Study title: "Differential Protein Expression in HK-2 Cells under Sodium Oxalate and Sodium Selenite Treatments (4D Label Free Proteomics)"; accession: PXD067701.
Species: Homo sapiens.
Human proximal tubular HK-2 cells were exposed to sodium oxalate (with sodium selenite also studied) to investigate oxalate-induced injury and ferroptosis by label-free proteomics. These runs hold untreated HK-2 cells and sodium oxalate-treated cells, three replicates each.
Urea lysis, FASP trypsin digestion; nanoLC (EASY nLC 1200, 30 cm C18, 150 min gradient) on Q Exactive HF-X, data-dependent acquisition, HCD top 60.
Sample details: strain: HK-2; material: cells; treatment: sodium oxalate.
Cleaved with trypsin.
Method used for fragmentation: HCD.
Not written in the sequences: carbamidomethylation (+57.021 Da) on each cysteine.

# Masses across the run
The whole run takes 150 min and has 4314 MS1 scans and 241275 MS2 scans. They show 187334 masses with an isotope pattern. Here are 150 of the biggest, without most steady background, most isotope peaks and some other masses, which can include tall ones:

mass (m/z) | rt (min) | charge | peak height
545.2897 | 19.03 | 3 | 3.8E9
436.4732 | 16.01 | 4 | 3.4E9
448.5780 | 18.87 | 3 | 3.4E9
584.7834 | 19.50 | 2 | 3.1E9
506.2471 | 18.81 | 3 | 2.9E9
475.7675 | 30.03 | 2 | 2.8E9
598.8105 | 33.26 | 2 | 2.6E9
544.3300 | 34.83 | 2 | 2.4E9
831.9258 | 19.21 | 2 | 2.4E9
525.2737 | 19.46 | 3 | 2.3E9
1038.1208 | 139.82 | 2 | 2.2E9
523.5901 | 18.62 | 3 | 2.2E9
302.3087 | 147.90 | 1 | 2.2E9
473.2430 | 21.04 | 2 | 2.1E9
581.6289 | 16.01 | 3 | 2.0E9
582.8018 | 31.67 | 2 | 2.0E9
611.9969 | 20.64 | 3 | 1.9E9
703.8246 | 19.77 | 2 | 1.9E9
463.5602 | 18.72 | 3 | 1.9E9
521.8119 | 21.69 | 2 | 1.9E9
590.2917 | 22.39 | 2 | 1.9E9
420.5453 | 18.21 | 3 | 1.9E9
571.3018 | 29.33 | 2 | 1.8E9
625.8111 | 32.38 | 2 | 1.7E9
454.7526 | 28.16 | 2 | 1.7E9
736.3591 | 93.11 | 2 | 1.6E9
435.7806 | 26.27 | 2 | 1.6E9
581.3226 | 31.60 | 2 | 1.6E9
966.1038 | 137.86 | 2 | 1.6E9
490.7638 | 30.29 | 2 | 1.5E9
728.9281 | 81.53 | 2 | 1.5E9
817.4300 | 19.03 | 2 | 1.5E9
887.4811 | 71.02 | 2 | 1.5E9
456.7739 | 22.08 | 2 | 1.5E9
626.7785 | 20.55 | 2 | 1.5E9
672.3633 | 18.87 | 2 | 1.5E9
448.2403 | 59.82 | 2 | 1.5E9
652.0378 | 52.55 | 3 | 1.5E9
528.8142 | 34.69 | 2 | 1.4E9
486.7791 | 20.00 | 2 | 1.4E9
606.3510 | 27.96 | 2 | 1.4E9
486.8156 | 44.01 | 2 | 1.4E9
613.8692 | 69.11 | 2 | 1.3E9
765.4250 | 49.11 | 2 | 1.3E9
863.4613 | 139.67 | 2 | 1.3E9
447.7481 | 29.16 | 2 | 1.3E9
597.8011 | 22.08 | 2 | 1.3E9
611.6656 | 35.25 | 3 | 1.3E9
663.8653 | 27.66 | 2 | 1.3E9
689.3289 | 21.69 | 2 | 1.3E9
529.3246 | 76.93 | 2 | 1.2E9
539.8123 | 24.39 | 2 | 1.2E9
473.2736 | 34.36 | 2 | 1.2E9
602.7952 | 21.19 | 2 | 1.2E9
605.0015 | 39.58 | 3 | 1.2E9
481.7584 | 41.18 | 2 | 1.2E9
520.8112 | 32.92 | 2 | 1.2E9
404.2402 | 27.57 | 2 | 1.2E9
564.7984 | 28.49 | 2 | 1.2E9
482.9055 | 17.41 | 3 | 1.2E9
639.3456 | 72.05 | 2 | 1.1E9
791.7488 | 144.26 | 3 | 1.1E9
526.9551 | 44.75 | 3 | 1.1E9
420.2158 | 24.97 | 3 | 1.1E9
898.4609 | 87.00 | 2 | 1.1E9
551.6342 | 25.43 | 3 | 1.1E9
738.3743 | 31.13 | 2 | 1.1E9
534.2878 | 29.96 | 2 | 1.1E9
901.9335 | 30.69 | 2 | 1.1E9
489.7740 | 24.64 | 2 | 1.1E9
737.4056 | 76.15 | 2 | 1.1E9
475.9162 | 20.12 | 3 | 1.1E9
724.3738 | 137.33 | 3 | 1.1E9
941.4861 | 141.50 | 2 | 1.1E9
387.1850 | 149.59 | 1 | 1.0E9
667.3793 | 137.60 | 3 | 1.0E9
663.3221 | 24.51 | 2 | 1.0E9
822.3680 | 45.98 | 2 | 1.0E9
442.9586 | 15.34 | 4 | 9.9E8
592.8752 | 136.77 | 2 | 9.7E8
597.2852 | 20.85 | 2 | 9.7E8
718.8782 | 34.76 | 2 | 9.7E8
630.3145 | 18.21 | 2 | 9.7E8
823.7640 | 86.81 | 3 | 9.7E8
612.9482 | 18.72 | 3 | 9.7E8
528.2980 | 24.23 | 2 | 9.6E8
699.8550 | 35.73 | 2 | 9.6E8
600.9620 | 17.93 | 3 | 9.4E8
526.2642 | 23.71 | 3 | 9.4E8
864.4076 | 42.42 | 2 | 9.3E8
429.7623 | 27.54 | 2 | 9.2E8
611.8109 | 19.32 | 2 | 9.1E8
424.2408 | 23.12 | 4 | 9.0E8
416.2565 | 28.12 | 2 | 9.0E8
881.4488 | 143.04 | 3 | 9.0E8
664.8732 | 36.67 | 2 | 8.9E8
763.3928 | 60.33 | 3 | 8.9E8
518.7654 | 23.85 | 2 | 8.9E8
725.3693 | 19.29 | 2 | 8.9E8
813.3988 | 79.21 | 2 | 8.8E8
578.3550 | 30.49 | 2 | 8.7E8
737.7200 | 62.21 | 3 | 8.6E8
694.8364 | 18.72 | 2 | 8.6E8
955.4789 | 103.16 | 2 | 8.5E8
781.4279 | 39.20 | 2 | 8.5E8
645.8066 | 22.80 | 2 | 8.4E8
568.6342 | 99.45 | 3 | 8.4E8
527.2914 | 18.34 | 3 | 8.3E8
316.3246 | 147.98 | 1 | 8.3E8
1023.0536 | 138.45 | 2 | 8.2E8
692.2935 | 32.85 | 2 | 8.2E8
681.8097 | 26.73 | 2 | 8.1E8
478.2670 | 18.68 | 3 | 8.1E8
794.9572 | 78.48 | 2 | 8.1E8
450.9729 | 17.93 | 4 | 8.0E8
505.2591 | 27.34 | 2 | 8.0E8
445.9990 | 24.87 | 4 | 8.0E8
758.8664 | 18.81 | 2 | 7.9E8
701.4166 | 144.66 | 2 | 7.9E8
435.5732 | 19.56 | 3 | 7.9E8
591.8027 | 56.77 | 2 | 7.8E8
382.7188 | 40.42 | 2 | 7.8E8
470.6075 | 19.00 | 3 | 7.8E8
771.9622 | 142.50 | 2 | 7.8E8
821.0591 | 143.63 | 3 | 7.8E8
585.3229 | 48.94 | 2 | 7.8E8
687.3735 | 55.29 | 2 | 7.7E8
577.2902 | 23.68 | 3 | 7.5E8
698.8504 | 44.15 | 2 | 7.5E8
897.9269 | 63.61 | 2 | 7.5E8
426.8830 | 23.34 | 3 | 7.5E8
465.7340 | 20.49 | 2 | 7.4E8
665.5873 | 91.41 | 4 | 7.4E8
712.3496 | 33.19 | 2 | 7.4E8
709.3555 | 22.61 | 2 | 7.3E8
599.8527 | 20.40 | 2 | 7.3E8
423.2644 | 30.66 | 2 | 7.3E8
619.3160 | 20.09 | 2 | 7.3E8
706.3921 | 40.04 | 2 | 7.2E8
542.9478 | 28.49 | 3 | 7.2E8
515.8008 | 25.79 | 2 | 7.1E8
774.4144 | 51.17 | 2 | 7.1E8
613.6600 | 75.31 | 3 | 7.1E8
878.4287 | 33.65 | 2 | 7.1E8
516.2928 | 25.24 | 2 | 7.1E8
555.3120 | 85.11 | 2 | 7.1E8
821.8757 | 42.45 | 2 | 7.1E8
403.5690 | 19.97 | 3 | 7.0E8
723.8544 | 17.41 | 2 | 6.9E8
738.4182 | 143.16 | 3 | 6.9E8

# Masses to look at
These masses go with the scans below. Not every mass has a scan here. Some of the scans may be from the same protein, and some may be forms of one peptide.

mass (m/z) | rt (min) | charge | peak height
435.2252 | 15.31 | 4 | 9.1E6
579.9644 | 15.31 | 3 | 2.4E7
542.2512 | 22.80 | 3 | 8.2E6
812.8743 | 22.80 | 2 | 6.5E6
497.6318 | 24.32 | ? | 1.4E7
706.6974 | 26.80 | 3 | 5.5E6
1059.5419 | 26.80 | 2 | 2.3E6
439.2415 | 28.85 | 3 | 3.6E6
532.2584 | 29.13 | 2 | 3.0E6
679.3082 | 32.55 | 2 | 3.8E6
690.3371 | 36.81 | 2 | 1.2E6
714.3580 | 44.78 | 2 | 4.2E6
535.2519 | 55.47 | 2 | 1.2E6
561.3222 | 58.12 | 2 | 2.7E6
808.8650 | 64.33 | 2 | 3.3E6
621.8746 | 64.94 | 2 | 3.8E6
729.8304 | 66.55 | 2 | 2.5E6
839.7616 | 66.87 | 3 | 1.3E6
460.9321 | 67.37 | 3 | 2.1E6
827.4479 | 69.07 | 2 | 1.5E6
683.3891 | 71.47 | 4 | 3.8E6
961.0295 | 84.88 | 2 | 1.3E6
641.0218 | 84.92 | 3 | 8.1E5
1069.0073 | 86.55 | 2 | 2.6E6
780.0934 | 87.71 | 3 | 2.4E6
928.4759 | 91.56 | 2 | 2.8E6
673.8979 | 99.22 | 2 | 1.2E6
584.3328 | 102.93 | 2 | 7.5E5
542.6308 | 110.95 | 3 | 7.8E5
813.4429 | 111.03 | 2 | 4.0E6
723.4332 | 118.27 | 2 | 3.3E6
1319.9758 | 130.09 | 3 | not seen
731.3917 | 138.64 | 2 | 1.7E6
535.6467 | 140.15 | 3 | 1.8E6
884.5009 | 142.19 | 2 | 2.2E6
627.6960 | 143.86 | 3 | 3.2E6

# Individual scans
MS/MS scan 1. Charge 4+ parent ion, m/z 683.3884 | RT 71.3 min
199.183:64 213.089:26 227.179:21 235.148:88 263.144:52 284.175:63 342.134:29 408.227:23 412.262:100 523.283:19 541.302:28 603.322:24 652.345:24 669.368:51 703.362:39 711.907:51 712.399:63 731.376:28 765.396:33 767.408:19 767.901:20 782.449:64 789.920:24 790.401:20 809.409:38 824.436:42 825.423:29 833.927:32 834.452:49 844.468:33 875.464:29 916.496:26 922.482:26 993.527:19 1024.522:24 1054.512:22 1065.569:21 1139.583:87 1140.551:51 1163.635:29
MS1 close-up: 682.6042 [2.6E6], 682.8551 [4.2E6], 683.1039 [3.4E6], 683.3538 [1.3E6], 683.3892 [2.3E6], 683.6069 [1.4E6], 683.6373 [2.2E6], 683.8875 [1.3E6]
Assignments:
412.26  y(4)
541.30  y(5) +E
669.37  y(6) +Q
782.45  y(7) +L
809.41  b(8)
922.48  b(9) +I
993.53  b(10) +A
1163.64  b(12) +AV
523.28  y(5)-H2O
652.35  y(6)-NH3
916.50  b(19)-H2O++
Leading candidate: AVEMHAAVIAAVKPLSSSSVLQEPPAK
How sure: 90%
Runners-up: nothing close

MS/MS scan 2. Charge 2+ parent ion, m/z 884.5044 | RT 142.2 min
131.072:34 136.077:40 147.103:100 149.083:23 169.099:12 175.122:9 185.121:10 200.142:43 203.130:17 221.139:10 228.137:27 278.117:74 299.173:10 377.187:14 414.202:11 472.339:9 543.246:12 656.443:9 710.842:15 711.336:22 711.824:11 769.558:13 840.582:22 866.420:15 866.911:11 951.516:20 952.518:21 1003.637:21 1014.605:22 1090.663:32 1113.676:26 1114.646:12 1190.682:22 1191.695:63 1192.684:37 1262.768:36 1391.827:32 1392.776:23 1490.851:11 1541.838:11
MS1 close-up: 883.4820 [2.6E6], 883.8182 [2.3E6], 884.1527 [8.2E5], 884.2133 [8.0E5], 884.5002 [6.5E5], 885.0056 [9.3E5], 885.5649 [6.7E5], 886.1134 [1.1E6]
Assignments:
175.12  y(1) +R
656.44  y(6)
840.58  y(8) +AL
1003.64  y(9) +Y
1090.66  y(10) +S
1191.70  y(11) +T
1262.77  y(12) +A
1391.83  y(13) +E
1490.85  y(14) +V
278.12  b(2) +YN
377.19  b(3) +V
414.20  int(NVEA)
136.08  immonium Y
Leading candidate: YNVEATSYALLALLAR
How sure: 90%
Runners-up: nothing close

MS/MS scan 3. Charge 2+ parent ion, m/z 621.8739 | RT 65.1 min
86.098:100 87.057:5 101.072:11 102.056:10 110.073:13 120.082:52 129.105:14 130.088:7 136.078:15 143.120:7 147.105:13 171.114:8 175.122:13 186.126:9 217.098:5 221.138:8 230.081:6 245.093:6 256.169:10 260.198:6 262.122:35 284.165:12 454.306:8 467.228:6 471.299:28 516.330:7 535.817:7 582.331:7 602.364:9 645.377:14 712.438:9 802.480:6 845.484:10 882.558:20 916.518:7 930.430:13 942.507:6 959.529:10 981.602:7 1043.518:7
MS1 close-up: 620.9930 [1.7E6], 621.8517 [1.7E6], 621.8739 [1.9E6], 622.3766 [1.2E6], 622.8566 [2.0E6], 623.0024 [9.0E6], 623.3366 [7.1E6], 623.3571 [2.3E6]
Assignments:
471.30  y(5)
712.44  y(7) +IQ
882.56  y(9) +GL
981.60  y(10) +V
262.12  b(2) +FN
129.11  y(1)-H2O
130.09  y(1)-NH3
582.33  y(6)-NH3
245.09  b(2)-NH3
143.12  int(GL-CO)
171.11  int(GL)
86.10  immonium L/I
87.06  immonium N
101.07  immonium Q
120.08  immonium F
Leading candidate: FNVGLIQPGAVK
How sure: 80%
Runners-up: other [20%]

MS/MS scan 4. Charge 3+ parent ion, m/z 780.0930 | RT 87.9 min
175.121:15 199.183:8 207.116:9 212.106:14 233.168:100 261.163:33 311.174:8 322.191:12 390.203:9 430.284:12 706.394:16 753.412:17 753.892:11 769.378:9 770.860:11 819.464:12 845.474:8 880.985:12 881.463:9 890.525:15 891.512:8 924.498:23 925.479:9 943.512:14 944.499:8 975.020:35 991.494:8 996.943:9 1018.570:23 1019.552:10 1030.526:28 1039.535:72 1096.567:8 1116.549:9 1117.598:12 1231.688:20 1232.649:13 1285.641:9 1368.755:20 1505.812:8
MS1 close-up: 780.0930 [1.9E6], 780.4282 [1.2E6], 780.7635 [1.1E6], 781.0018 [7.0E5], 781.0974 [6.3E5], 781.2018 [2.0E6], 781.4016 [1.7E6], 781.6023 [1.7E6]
Assignments:
175.12  y(1) +R
430.28  y(4) +GVV
706.39  y(6) +FE
819.46  y(7) +L
890.53  y(8) +A
1018.57  y(9) +Q
1231.69  y(11) +NV
1368.76  y(12) +H
1505.81  y(13) +H
753.41  y(13)++
845.47  y(15)++ +AL
880.99  y(16)++ +A
924.50  y(17)++ +S
975.02  y(18)++ +T
1039.54  y(19)++ +E
261.16  b(2) +FI
390.20  b(3) +E
1030.53  y(19)-H2O++
881.46  b(16)-H2O++
233.17  a(2)
322.19  int(ALH)
Leading candidate: FIETSAALHHNVQALFEGVVR
How sure: 99%
Runners-up: nothing close

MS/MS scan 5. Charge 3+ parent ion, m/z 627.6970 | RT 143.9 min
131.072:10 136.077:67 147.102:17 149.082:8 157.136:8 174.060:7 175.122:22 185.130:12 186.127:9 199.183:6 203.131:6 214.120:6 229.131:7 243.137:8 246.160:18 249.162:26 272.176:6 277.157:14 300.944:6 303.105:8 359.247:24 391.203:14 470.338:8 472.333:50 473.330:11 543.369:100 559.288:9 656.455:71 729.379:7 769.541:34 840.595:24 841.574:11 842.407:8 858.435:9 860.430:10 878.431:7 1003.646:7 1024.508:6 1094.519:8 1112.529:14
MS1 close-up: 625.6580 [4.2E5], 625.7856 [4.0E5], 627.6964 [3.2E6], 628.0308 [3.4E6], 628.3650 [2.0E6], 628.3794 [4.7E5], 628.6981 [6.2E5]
Relative to scan 2, the neutral mass is about 113.07 Da heavier. The peaks in common include scan 2's y(1), y(6) and y(9).
Assignments:
175.12  y(1) +R
246.16  y(2) +A
359.25  y(3) +L
472.33  y(4) +L
543.37  y(5) +A
656.46  y(6) +L
769.54  y(7) +L
1003.65  y(9) +YA
277.16  b(2) +LY
391.20  b(3) +N
878.43  b(8)
229.13  y(2)-NH3
860.43  b(8)-H2O
249.16  a(2)
157.14  int(AL-CO)
185.13  int(AL)
186.13  int(NV-CO)
214.12  int(NV)
136.08  immonium Y
Leading candidate: LYNVEATSYALLALLAR
How sure: 99%
Runners-up: nothing close

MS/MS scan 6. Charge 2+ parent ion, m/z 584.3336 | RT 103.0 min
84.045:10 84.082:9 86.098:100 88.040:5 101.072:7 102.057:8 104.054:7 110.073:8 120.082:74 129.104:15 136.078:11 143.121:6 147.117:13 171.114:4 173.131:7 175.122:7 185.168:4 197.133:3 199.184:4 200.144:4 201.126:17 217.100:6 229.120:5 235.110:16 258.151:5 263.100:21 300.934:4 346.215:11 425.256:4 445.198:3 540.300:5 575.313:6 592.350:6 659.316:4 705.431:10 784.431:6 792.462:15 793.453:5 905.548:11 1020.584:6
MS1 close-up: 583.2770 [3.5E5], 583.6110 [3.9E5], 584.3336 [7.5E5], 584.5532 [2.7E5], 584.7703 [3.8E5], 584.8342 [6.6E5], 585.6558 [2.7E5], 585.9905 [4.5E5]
Assignments:
346.22  y(3) +AQK
592.35  y(5) +FV
705.43  y(6) +L
792.46  y(7) +S
905.55  y(8) +L
1020.58  y(9) +D
263.10  b(2) +FD
129.10  y(1)-H2O
235.11  a(2)
575.31  p-H2O++
171.11  int(VA)
173.13  int(LS-CO)
201.13  int(LS)
229.12  int(DL)
84.05  immonium Q-NH3
84.08  immonium K-NH3
86.10  immonium L/I
88.04  immonium D
101.07  immonium Q
120.08  immonium F
Leading candidate: FDLSLFVAQK
How sure: 99%
Runners-up: nothing close

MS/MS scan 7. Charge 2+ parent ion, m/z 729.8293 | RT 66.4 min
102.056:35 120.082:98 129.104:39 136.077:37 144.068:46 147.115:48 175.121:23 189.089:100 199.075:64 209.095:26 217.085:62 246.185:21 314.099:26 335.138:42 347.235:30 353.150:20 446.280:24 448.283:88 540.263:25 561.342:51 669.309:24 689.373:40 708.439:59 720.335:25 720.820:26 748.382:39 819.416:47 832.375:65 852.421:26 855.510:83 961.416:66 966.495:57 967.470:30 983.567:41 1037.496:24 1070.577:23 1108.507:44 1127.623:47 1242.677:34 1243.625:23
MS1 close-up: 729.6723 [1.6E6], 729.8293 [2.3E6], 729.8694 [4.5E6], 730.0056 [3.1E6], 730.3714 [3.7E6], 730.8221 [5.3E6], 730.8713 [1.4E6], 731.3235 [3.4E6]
Assignments:
175.12  y(1) +R
748.38  y(7)
819.42  y(8) +A
966.50  y(9) +F
720.82  p-H2O++
120.08  immonium F
Leading candidate: DDFDFAGSFQGPR
How sure: 85%
Runners-up: other [15%]

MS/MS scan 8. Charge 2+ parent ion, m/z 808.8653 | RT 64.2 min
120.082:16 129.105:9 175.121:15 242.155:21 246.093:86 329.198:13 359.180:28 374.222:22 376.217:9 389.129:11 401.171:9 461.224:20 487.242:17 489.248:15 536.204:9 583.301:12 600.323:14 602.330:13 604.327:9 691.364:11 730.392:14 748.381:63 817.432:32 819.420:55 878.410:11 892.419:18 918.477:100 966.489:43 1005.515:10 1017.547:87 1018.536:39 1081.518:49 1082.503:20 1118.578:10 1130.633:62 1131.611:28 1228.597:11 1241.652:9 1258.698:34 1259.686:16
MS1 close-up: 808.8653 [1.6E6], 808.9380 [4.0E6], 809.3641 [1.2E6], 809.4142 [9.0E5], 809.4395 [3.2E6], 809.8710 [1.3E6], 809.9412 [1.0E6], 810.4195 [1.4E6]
Relative to scan 7, this peptide measures about 158.07 Da heavier. Shared peaks include that scan's y(1), y(7), y(8) and y(9).
Assignments:
175.12  y(1) +R
329.20  y(3) +GP
604.33  y(5) +FQ
691.36  y(6) +S
748.38  y(7) +G
819.42  y(8) +A
966.49  y(9) +F
1081.52  y(10) +D
1228.60  y(11) +F
536.20  b(5)
120.08  immonium F
Leading candidate: GTDDFDFAGSFQGPR
How sure: 99%
Runners-up: nothing close

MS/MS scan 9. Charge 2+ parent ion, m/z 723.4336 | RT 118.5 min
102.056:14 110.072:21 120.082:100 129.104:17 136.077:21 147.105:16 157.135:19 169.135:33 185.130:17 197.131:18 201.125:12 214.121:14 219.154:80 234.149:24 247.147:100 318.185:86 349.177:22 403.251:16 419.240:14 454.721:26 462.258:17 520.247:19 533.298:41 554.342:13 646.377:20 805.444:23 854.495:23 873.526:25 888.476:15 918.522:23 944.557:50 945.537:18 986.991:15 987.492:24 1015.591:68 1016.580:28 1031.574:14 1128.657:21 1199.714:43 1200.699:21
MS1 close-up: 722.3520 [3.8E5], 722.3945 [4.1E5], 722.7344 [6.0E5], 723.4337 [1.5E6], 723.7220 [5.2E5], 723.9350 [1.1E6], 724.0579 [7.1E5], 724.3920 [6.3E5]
Assignments:
234.15  y(2) +SK
349.18  y(3) +D
462.26  y(4) +I
533.30  y(5) +A
646.38  y(6) +I
873.53  y(8) +NL
944.56  y(9) +A
1015.59  y(10) +A
1128.66  y(11) +L
1199.71  y(12) +A
247.15  b(2) +VF
318.19  b(3) +A
129.10  y(1)-H2O
219.15  a(2)
157.14  int(AL-CO)
185.13  int(AL)
120.08  immonium F
Leading candidate: VFALAANLIAIDSK
How sure: 99%
Runners-up: nothing close

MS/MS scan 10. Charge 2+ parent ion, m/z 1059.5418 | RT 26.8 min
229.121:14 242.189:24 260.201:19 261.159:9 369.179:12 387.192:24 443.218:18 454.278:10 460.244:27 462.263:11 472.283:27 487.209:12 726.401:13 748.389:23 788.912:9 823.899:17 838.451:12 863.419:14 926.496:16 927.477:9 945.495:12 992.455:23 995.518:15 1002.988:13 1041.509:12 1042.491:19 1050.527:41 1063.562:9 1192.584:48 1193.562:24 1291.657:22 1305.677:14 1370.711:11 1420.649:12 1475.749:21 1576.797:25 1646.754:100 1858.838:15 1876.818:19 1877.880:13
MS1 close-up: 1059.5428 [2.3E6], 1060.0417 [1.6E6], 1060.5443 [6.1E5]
Assignments:
260.20  y(2) +LK
462.26  y(4) +SD
748.39  y(7) +SAQ
863.42  y(8) +D
992.46  y(9) +E
1192.58  y(11) +SI
1291.66  y(12) +V
1646.75  y(15) +PEE
823.90  y(15)++
1002.99  y(18)++ +KTE
242.19  b(2) +LK
472.28  b(4) +TE
926.50  b(8)
1858.84  b(17)
454.28  b(4)-H2O
995.52  b(9)-H2O
1050.53  p-H2O++
229.12  int(EV)
Leading candidate: LKTEPEEVSIEDSAQSDLK
How sure: 99%
Runners-up: nothing close

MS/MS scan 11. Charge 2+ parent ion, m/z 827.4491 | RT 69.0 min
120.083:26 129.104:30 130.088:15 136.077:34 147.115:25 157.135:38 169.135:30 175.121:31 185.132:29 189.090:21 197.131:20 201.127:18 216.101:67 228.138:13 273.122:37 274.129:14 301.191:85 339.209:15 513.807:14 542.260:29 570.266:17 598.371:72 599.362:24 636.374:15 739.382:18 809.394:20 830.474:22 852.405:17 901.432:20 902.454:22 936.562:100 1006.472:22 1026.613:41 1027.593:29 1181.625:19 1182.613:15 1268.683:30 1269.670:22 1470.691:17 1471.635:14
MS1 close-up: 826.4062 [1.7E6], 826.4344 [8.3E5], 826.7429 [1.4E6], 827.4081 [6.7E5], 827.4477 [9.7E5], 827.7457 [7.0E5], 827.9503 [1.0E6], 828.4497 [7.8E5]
Assignments:
147.12  y(1) +K
301.19  y(3) +PG
936.56  y(10)
1268.68  y(14)
216.10  b(2) +NT
273.12  b(3) +G
129.10  y(1)-H2O
130.09  y(1)-NH3
339.21  int(PGAL)
Leading candidate: NTGLSGGMPGALPSLPGK
How sure: 90%
Runners-up: nothing close

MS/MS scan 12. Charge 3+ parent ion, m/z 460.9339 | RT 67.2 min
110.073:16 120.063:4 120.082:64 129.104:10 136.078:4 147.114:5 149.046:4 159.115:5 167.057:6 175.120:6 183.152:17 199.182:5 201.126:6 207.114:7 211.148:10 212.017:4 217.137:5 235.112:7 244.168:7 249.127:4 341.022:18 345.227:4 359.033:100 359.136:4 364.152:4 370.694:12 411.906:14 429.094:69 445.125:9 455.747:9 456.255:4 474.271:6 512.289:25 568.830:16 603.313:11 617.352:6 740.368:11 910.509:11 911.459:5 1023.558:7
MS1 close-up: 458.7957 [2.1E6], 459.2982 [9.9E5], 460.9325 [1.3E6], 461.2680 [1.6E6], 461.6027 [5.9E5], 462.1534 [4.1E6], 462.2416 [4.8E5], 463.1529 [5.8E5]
Assignments:
175.12  y(1) +R
345.23  y(3) +GL
474.27  y(4) +E
603.31  y(5) +E
740.37  y(6) +H
370.69  y(6)++
455.75  y(8)++ +GL
1023.56  y(9) +L
512.29  y(9)++
568.83  y(10)++ +L
617.35  y(11)++ +P
411.91  y(11)+++
456.26  y(4)-H2O
217.14  a(2)
110.07  immonium H
120.08  immonium F
Leading candidate: FPLLGLHEEGLR
How sure: 99%
Runners-up: nothing close

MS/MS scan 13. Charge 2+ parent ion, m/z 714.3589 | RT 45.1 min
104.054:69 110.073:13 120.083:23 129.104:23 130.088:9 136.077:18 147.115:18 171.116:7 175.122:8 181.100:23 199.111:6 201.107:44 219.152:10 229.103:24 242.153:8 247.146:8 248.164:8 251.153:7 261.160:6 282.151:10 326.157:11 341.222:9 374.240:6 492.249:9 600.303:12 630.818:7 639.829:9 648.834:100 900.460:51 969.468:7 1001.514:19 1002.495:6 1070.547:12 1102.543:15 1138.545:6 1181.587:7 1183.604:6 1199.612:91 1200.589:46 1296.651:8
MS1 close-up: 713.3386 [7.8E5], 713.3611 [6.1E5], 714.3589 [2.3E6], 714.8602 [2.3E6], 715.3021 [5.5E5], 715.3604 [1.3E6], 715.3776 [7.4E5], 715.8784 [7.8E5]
Assignments:
147.12  y(1) +K
248.16  y(2) +T
900.46  y(8)
1001.51  y(9) +T
1102.54  y(10) +T
1199.61  y(11) +P
600.30  y(11)++
1296.65  y(12) +P
648.83  y(12)++
229.10  b(2) +MP
326.16  b(3) +P
129.10  y(1)-H2O
130.09  y(1)-NH3
492.25  y(9)-H2O++
1181.59  y(11)-H2O
639.83  y(12)-H2O++
201.11  a(2)
171.12  int(PT-CO)
181.10  int(PT-H2O)
199.11  int(PT)
104.05  immonium M
120.08  immonium F
Leading candidate: MPPTTPSSSFFTK
How sure: 99%
Runners-up: nothing close

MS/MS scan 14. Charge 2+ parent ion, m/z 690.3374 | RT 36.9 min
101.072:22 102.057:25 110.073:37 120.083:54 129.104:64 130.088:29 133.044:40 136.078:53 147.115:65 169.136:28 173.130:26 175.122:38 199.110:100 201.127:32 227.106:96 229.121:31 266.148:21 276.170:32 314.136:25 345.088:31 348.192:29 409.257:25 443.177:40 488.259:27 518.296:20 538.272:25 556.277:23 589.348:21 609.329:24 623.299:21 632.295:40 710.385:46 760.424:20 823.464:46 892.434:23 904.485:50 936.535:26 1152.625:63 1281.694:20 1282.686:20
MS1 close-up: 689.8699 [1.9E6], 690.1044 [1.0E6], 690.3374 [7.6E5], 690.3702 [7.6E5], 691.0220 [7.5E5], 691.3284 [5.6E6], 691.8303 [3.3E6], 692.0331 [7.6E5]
Assignments:
147.12  y(1) +K
348.19  y(3) +SN
518.30  y(5) +AV
904.49  y(9)
129.10  y(1)-H2O
130.09  y(1)-NH3
345.09  b(3)-H2O
133.04  immonium C(cam)
Leading candidate: DSCLSDLAAVSNK
How sure: 75%
Runners-up: other [25%]

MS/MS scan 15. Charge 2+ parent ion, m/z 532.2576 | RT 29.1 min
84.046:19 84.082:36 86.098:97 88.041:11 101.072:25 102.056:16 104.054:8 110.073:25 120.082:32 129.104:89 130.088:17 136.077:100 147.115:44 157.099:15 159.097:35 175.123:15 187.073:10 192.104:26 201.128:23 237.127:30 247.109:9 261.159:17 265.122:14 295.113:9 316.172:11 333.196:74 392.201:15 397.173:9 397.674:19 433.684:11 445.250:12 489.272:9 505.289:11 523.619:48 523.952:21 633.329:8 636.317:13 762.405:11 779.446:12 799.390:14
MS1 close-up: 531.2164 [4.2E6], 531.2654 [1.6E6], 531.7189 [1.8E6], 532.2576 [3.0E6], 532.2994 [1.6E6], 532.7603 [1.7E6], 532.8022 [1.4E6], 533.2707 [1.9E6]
Assignments:
147.12  y(1) +K
261.16  y(2) +N
392.20  y(3) +M
505.29  y(4) +I
799.39  y(6) +YM
265.12  b(2) +YT
129.10  y(1)-H2O
130.09  y(1)-NH3
247.11  b(2)-H2O
237.13  a(2)
84.08  immonium K-NH3
86.10  immonium L/I
104.05  immonium M
136.08  immonium Y
Leading candidate: YTYMIMNK
How sure: 99%
Runners-up: nothing close

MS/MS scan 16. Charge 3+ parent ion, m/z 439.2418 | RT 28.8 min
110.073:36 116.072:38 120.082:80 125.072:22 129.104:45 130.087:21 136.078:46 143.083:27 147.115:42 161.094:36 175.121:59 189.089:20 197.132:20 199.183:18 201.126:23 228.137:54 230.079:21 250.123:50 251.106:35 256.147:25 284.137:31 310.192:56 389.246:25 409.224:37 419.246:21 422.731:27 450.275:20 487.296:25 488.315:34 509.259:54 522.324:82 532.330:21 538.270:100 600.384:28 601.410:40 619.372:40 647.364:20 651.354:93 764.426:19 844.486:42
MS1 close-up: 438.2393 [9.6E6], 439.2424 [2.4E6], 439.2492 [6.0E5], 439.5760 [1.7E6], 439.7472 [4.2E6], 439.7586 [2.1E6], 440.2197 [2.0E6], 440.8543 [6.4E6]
Assignments:
175.12  y(1) +R
522.32  y(4) +PLH
619.37  y(5) +P
310.19  y(5)++
844.49  y(8) +GPA
189.09  b(2) +ST
161.09  a(2)
509.26  int(PWGPA)
110.07  immonium H
Leading candidate: STPWGPAPPLHR
How sure: 85%
Runners-up: other [15%]

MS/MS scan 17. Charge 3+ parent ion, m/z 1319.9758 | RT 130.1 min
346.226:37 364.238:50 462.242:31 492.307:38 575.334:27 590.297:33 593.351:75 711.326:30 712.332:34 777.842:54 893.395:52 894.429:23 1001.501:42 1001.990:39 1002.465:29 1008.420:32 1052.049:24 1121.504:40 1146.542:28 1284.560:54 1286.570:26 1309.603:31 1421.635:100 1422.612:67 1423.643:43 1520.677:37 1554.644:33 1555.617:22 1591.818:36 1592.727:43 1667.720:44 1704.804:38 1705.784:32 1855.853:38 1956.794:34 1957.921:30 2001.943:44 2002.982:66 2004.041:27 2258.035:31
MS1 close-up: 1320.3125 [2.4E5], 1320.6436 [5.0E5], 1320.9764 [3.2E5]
Assignments:
462.24  y(3) +WEK
590.30  y(4) +Q
893.40  y(7) +STD
1008.42  y(8) +D
1121.50  y(9) +L
1284.56  y(10) +Y
1421.64  y(11) +H
711.33  y(11)++
1520.68  y(12) +V
1704.80  y(14) +IA
1001.50  y(17)++ +PTV
364.24  b(3) +HLI
593.35  b(5) +QT
1309.60  b(12)
1423.64  b(13) +N
1554.64  b(14) +M
777.84  b(14)++
1667.72  b(15) +I
346.23  b(3)-H2O
575.33  b(5)-H2O
Leading candidate: HLIQTPSGCGEQ(+0.98)NMIGMTPTVIAVHYLDSTDQWEK
How sure: 55%
Runners-up: HLIQTPSGCGEQN(+0.98)MIGMTPTVIAVHYLDSTDQWEK [25%]; other [20%]

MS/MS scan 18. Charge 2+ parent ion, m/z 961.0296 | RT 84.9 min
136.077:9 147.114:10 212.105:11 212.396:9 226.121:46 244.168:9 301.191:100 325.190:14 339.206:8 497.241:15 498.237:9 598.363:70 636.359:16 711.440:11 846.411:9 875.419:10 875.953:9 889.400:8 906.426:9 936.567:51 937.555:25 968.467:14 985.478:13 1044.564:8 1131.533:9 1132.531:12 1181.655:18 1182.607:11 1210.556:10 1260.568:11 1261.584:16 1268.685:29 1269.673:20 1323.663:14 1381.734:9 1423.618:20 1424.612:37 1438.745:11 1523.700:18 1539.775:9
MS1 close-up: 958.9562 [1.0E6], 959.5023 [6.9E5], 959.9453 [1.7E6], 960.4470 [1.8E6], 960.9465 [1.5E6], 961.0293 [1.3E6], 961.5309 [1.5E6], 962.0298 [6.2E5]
Against scan 11, the neutral mass is about 267.16 Da heavier. Shared peaks include scan 11's y(1), y(3), y(10) and y(14).
Assignments:
147.11  y(1) +K
301.19  y(3) +PG
598.36  y(6) +PSL
711.44  y(7) +L
936.57  y(10) +PGA
1181.66  y(13) +GGM
1268.69  y(14) +S
1381.73  y(15) +L
1438.75  y(16) +G
875.95  y(19)++ +PNT
985.48  b(11)
1323.66  b(15)
968.47  b(11)-NH3
212.11  int(PN)
226.12  int(PGA)
339.21  int(PGAL)
Leading candidate: LGPNTGLSGGMPGALPSLPGK
How sure: 99%
Runners-up: nothing close

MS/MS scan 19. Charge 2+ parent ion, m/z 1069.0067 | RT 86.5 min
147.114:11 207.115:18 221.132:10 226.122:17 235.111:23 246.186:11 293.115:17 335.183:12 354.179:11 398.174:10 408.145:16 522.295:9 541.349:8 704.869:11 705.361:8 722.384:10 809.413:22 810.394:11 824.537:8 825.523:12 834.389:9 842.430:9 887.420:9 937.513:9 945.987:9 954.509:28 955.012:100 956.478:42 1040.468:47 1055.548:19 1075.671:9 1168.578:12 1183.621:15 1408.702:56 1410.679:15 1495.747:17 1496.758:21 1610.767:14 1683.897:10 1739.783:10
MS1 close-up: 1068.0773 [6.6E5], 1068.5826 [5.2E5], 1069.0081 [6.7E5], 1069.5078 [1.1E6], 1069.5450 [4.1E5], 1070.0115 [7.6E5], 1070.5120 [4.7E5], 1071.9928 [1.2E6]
Assignments:
147.11  y(1) +K
246.19  y(2) +V
522.30  y(4) +FE
722.38  y(6) +AE
809.41  y(7) +S
956.48  y(8) +F
1055.55  y(9) +V
1183.62  y(10) +Q
1408.70  y(12) +PQ
704.87  y(12)++
1495.75  y(13) +S
1610.77  y(14) +D
1739.78  y(15) +E
235.11  b(2) +AY
398.17  b(3) +Y
705.36  y(6)-NH3
207.12  a(2)
226.12  int(PQ)
293.12  int(YE)
354.18  int(PQQ)
408.15  int(YED)
1496.76  y(13) 13C
Leading candidate: AYYEDSPQQVFSAEFEVK
How sure: 99%
Runners-up: nothing close

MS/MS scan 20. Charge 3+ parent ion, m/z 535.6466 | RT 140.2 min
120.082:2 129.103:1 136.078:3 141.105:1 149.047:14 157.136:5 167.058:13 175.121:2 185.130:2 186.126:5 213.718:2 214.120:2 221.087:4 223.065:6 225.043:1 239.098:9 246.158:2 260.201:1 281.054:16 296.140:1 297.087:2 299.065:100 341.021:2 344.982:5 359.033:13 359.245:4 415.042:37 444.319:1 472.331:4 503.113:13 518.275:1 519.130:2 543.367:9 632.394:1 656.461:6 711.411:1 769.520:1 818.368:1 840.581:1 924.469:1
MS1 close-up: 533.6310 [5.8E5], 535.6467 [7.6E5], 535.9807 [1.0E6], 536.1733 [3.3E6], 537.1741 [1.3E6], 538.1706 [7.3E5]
Relative to scan 5, the neutral mass is about 276.15 Da lighter. Recurring here: scan 5's y(1), y(2), y(3), y(4), y(5) and y(6).
Assignments:
175.12  y(1) +R
246.16  y(2) +A
359.25  y(3) +L
472.33  y(4) +L
543.37  y(5) +A
656.46  y(6) +L
840.58  y(8) +AL
214.12  b(2) +NV
818.37  b(8)-H2O
186.13  a(2)
136.08  immonium Y
Leading candidate: NVEATSYALLALLAR
How sure: 90%
Runners-up: nothing close

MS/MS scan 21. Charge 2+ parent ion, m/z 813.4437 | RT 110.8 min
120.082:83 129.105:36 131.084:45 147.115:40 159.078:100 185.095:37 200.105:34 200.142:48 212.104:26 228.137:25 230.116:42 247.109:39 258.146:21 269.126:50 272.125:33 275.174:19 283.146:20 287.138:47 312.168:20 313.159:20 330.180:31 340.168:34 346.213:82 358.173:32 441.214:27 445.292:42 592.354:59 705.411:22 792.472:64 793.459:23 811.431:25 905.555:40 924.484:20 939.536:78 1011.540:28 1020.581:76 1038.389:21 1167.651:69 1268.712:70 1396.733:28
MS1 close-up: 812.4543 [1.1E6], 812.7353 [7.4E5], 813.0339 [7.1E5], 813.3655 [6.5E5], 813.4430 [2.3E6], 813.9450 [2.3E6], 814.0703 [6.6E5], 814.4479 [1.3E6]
Against scan 6, the neutral mass is about 458.22 Da heavier. The peaks in common include that scan's y(3), y(5), y(7), y(8) and y(9).
Assignments:
147.12  y(1) +K
275.17  y(2) +Q
346.21  y(3) +A
592.35  y(5) +FV
792.47  y(7) +SL
905.56  y(8) +L
1020.58  y(9) +D
1167.65  y(10) +F
1268.71  y(11) +T
159.08  b(2) +SA
230.12  b(3) +A
287.14  b(4) +G
358.17  b(5) +A
129.11  y(1)-H2O
258.15  y(2)-NH3
212.10  b(3)-H2O
269.13  b(4)-H2O
340.17  b(5)-H2O
441.21  b(6)-H2O
131.08  a(2)
330.18  a(5)
200.11  int(AQ)
120.08  immonium F
Leading candidate: SAAGATFDLSLFVAQK
How sure: 99%
Runners-up: nothing close

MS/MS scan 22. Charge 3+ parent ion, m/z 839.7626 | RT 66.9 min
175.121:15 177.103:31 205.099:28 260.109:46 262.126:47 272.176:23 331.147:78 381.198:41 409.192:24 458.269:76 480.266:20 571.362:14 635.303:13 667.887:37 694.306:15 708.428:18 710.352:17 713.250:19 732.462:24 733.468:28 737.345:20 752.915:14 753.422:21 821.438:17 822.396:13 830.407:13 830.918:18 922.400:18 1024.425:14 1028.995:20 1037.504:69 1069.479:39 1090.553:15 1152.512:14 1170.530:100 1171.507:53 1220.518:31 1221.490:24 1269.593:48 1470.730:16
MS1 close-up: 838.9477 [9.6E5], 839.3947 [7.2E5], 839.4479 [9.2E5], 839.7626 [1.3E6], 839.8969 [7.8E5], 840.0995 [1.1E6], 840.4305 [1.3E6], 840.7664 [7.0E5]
Assignments:
175.12  y(1) +R
272.18  y(2) +P
458.27  y(4) +SV
571.36  y(5) +L
708.43  y(6) +H
1470.73  y(13)
1037.50  y(18)++
260.11  b(2) +MQ
331.15  b(3) +A
1029.00  y(18)-NH3++
Leading candidate: MQALPYNTQGNSNNYLHLSVPR
How sure: 90%
Runners-up: nothing close

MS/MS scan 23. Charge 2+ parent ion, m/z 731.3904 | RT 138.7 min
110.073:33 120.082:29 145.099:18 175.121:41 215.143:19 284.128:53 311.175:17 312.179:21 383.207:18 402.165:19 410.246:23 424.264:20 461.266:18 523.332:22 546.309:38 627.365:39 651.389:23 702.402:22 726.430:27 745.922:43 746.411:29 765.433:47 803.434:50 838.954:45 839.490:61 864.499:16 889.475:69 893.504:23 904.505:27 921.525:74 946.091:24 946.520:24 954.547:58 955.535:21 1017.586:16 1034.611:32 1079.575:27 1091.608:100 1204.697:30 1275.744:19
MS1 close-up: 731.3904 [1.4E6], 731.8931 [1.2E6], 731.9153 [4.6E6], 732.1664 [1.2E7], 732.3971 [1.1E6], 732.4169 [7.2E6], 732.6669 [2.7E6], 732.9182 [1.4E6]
Assignments:
893.50  y(7)
1079.58  y(8) +W
284.13  b(3) +DPA
120.08  immonium F
Leading candidate: DPAVWWVSQFVK
How sure: 35%
Runners-up: FLYGFCKQSRR [10%]; other [55%]

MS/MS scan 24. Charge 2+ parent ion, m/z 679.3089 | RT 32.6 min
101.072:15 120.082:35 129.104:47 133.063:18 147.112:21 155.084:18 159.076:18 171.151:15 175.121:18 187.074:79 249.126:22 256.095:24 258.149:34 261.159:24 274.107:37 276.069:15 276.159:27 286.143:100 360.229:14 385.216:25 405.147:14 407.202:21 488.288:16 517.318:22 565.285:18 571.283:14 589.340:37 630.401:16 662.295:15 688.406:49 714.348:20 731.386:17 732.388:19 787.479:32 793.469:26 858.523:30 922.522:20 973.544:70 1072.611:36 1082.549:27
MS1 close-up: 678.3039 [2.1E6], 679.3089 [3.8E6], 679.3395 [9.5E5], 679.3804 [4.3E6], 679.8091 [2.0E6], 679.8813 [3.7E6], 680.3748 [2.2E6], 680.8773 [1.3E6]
Assignments:
175.12  y(1) +R
517.32  y(4) +TQL
630.40  y(5) +I
793.47  y(6) +Y
922.52  y(7) +E
1082.55  y(8) +C
276.07  b(2) +DC
101.07  immonium Q
Leading candidate: DCCEYITQLR
How sure: 90%
Runners-up: nothing close

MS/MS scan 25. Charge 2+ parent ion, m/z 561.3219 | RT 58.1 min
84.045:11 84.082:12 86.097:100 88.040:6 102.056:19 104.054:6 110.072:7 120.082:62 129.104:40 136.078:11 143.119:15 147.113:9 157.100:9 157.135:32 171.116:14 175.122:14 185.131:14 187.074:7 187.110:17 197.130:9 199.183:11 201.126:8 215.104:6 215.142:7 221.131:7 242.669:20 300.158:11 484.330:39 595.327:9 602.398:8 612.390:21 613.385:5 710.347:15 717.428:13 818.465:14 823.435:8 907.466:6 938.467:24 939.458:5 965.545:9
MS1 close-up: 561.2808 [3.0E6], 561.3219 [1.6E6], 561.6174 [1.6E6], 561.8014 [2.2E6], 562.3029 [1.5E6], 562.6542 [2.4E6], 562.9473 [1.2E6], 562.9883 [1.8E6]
Assignments:
147.11  y(1) +K
602.40  y(6)
717.43  y(7) +D
818.47  y(8) +T
965.55  y(9) +F
157.10  b(2) +GV
129.10  a(2)
143.12  int(GL-CO)
171.12  int(GL)
187.07  int(DA)
197.13  int(LT-H2O)
215.14  int(LT)
84.08  immonium K-NH3
86.10  immonium L/I
88.04  immonium D
120.08  immonium F
Leading candidate: GVFTDAGLTLK
How sure: 85%
Runners-up: other [15%]

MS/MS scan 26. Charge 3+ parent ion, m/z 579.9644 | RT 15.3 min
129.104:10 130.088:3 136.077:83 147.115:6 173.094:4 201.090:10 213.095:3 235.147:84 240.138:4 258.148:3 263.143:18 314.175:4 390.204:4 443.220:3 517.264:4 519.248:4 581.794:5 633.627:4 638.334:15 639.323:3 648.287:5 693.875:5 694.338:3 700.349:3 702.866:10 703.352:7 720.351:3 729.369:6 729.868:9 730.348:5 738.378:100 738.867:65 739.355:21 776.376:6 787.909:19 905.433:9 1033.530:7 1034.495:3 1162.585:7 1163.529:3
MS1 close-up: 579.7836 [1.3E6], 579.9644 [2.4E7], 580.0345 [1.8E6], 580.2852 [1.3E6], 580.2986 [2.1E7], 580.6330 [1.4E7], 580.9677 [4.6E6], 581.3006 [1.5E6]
Assignments:
147.12  y(1) +K
390.20  y(3) +NE
519.25  y(4) +E
648.29  y(5) +E
905.43  y(7) +EK
1033.53  y(8) +K
517.26  y(8)++
1162.59  y(9) +E
581.79  y(9)++
638.33  y(10)++ +I
738.38  y(12)++ +AE
787.91  y(13)++ +V
263.14  b(2) +YV
129.10  y(1)-H2O
130.09  y(1)-NH3
258.15  y(2)-H2O
694.34  y(11)-NH3++
729.37  y(12)-H2O++
729.87  y(12)-NH3++
235.15  a(2)
173.09  int(AE-CO)
201.09  int(AE)
314.18  int(AEI)
443.22  int(AEIE)
136.08  immonium Y
Leading candidate: YVAEIEKEKEENEK
How sure: 99%
Runners-up: nothing close

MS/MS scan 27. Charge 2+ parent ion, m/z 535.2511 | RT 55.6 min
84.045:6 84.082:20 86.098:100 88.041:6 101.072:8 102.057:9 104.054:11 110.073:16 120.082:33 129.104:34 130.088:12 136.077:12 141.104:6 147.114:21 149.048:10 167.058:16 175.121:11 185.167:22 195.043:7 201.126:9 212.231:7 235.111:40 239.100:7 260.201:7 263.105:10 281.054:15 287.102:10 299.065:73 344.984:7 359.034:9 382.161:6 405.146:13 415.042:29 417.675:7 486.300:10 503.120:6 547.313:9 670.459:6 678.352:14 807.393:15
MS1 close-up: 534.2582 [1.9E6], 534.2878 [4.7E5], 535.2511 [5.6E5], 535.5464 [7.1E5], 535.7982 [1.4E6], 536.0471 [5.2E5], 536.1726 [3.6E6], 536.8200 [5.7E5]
Assignments:
175.12  y(1) +R
547.31  y(4) +MLQ
678.35  y(5) +M
807.39  y(6) +E
263.11  b(2) +DF
88.04  a(1)
235.11  a(2)
84.05  immonium E-H2O
86.10  immonium L/I
101.07  immonium Q
102.06  immonium E
104.05  immonium M
120.08  immonium F
Leading candidate: DFEMMLQR
How sure: 75%
Runners-up: other [25%]

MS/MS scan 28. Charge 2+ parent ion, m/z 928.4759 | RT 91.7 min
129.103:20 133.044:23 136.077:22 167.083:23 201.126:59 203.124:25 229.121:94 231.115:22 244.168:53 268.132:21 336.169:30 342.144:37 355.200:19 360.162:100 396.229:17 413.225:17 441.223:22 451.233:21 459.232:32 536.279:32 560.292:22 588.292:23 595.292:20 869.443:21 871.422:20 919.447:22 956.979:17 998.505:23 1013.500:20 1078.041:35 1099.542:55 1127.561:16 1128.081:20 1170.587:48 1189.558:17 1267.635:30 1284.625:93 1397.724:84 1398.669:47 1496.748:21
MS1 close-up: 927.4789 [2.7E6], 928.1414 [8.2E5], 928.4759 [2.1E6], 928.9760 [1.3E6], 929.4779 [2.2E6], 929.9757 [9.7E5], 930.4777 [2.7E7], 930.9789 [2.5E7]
Assignments:
244.17  y(2) +PK
536.28  y(4) +YE
869.44  y(7) +SFV
1099.54  y(9) +TE
1170.59  y(10) +A
1284.63  y(11) +N
229.12  b(2) +EV
360.16  b(3) +M
459.23  b(4) +V
129.10  y(1)-H2O
355.20  y(3)-H2O
441.22  b(4)-H2O
201.13  a(2)
136.08  immonium Y
Leading candidate: EVMVLNATESFVYEPK
How sure: 99%
Runners-up: nothing close

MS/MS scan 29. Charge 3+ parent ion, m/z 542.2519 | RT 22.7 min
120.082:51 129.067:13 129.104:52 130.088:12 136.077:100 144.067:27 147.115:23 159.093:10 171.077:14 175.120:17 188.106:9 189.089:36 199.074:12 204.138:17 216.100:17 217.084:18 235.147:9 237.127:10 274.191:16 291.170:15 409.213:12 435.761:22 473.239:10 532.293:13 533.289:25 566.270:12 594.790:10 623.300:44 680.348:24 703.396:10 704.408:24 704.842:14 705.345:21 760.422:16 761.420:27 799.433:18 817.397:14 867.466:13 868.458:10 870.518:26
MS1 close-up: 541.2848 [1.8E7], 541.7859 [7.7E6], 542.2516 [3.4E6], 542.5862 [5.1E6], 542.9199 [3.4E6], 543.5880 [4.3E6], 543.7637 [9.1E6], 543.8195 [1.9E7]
Assignments:
147.12  y(1) +K
204.14  y(2) +G
291.17  y(3) +S
680.35  y(8)
817.40  y(9) +H
409.21  y(9)++
473.24  y(11)++ +GA
566.27  y(12)++ +W
594.79  y(13)++ +G
623.30  y(14)++ +G
704.84  y(15)++ +Y
217.08  b(2) +DT
129.10  y(1)-H2O
130.09  y(1)-NH3
199.07  b(2)-H2O
189.09  a(2)
129.07  int(GA)
120.08  immonium F
136.08  immonium Y
159.09  immonium W
705.35  y(15)++ 13C
Leading candidate: DTYGGWGAHGGGAFSGK
How sure: 99%
Runners-up: nothing close

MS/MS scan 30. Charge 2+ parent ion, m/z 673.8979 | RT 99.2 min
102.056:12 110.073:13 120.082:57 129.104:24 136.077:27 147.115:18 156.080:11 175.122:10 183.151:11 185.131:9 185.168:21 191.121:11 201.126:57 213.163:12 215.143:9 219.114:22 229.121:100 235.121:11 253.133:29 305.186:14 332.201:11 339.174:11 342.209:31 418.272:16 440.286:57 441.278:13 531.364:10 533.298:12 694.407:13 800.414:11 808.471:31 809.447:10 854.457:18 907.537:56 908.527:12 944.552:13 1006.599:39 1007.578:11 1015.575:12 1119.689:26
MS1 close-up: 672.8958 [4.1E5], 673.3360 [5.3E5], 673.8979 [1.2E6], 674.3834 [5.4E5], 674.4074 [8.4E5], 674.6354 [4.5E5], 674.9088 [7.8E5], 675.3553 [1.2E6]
Compared with scan 9, this peptide measures about 99.07 Da lighter. The peaks in common include that scan's y(5) and y(9). Moved by the same mass: that scan's b(3) to 219.11 (b(2) here).
Assignments:
147.12  y(1) +K
533.30  y(5)
944.55  y(9)
219.11  b(2) +FA
332.20  b(3) +L
129.10  y(1)-H2O
191.12  a(2)
120.08  immonium F
Leading candidate: FALAANLIAIDSK
How sure: 80%
Runners-up: other [20%]

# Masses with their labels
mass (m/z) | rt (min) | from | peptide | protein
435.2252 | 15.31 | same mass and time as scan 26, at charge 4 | YVAEIEKEKEENEK | PSMA7
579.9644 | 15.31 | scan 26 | YVAEIEKEKEENEK | PSMA7
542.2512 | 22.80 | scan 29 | DTYGGWGAHGGGAFSGK | MAT2A (or a close relative)
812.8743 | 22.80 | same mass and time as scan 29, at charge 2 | DTYGGWGAHGGGAFSGK | MAT2A (or a close relative)
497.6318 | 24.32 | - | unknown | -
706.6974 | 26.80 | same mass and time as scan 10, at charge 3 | LKTEPEEVSIEDSAQSDLK | IFI16
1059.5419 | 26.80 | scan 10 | LKTEPEEVSIEDSAQSDLK | IFI16
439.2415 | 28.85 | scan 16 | STPWGPAPPLHR | RRAD
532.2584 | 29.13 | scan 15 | YTYMIMNK | C3 of Bos taurus, a contaminant
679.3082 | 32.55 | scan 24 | DCCEYITQLR | C3 of Bos taurus, a contaminant
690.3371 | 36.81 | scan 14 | DSCLSDLAAVSNK (uncertain) | COG4, if the peptide is right
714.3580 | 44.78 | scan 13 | MPPTTPSSSFFTK | IFI16
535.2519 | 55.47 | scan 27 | DFEMMLQR (uncertain) | IWS1, if the peptide is right
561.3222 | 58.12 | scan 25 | GVFTDAGLTLK | C3 of Bos taurus, a contaminant
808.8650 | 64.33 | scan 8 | GTDDFDFAGSFQGPR | CEBPZ
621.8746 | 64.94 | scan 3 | FNVGLIQPGAVK (uncertain) | C3 of Bos taurus, a contaminant, if the peptide is right
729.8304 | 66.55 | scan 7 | DDFDFAGSFQGPR | CEBPZ
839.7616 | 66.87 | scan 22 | MQALPYNTQGNSNNYLHLSVPR | C3 of Bos taurus, a contaminant
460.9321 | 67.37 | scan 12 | FPLLGLHEEGLR | COG4
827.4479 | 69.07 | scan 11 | NTGLSGGMPGALPSLPGK | TOMM22
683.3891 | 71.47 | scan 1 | AVEMHAAVIAAVKPLSSSSVLQEPPAK | ZC3H11A
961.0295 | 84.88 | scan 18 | LGPNTGLSGGMPGALPSLPGK | TOMM22
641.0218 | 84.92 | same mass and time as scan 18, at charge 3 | LGPNTGLSGGMPGALPSLPGK | TOMM22
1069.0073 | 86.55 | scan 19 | AYYEDSPQQVFSAEFEVK | C3 of Bos taurus, a contaminant
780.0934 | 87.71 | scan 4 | FIETSAALHHNVQALFEGVVR | RRAD
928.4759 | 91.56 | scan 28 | EVMVLNATESFVYEPK | IFI16
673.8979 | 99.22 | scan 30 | FALAANLIAIDSK (uncertain) | C3 of Bos taurus, a contaminant, if the peptide is right
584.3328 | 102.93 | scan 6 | FDLSLFVAQK | TOMM22
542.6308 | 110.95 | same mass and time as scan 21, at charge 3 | SAAGATFDLSLFVAQK | TOMM22
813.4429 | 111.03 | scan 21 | SAAGATFDLSLFVAQK | TOMM22
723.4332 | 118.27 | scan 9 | VFALAANLIAIDSK | C3 of Bos taurus, a contaminant
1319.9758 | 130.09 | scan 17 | HLIQTPSGCGEQ(+0.98)NMIGMTPTVIAVHYLDSTDQWEK (site uncertain) | C3 of Bos taurus, a contaminant
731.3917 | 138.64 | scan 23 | DPAVWWVSQFVK (only a guess) | FUT8, if the peptide is right
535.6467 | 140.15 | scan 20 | NVEATSYALLALLAR | C3 of Bos taurus, a contaminant
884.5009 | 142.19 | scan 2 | YNVEATSYALLALLAR | C3 of Bos taurus, a contaminant
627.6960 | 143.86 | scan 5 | LYNVEATSYALLALLAR | C3 of Bos taurus, a contaminant

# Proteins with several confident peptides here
- Scans 2, 5, 9, 15, 17, 19, 20, 22, 24 and 25: 10 peptides of Complement C3 (C3, Q2UVX4, Bos taurus), a common contaminant. These scans cover residues 207-224, 439-460, 488-495, 635-645, 724-733, 1001-1035, 1084-1097 and 1226-1242 of its 1661 residues. Scans 3 and 30 may belong here too.
- Scans 4 and 16: 2 peptides of GTP-binding protein RAD (RRAD, P55042). These scans cover residues 26-37 and 229-249 of its 308 residues.
- Scans 6, 11, 18 and 21: 4 peptides of Mitochondrial import receptor subunit TOM22 homolog (TOMM22, Q9NS69). These scans cover residues 61-76 and 121-141 of its 142 residues.
- Scans 7 and 8: 2 peptides of CCAAT/enhancer-binding protein zeta (CEBPZ, Q03701). These scans cover residues 950-964 of its 1054 residues.
- Scans 10, 13 and 28: 3 peptides of Gamma-interferon-inducible protein 16 (IFI16, Q16666). These scans cover residues 431-443 and 560-594 of its 785 residues.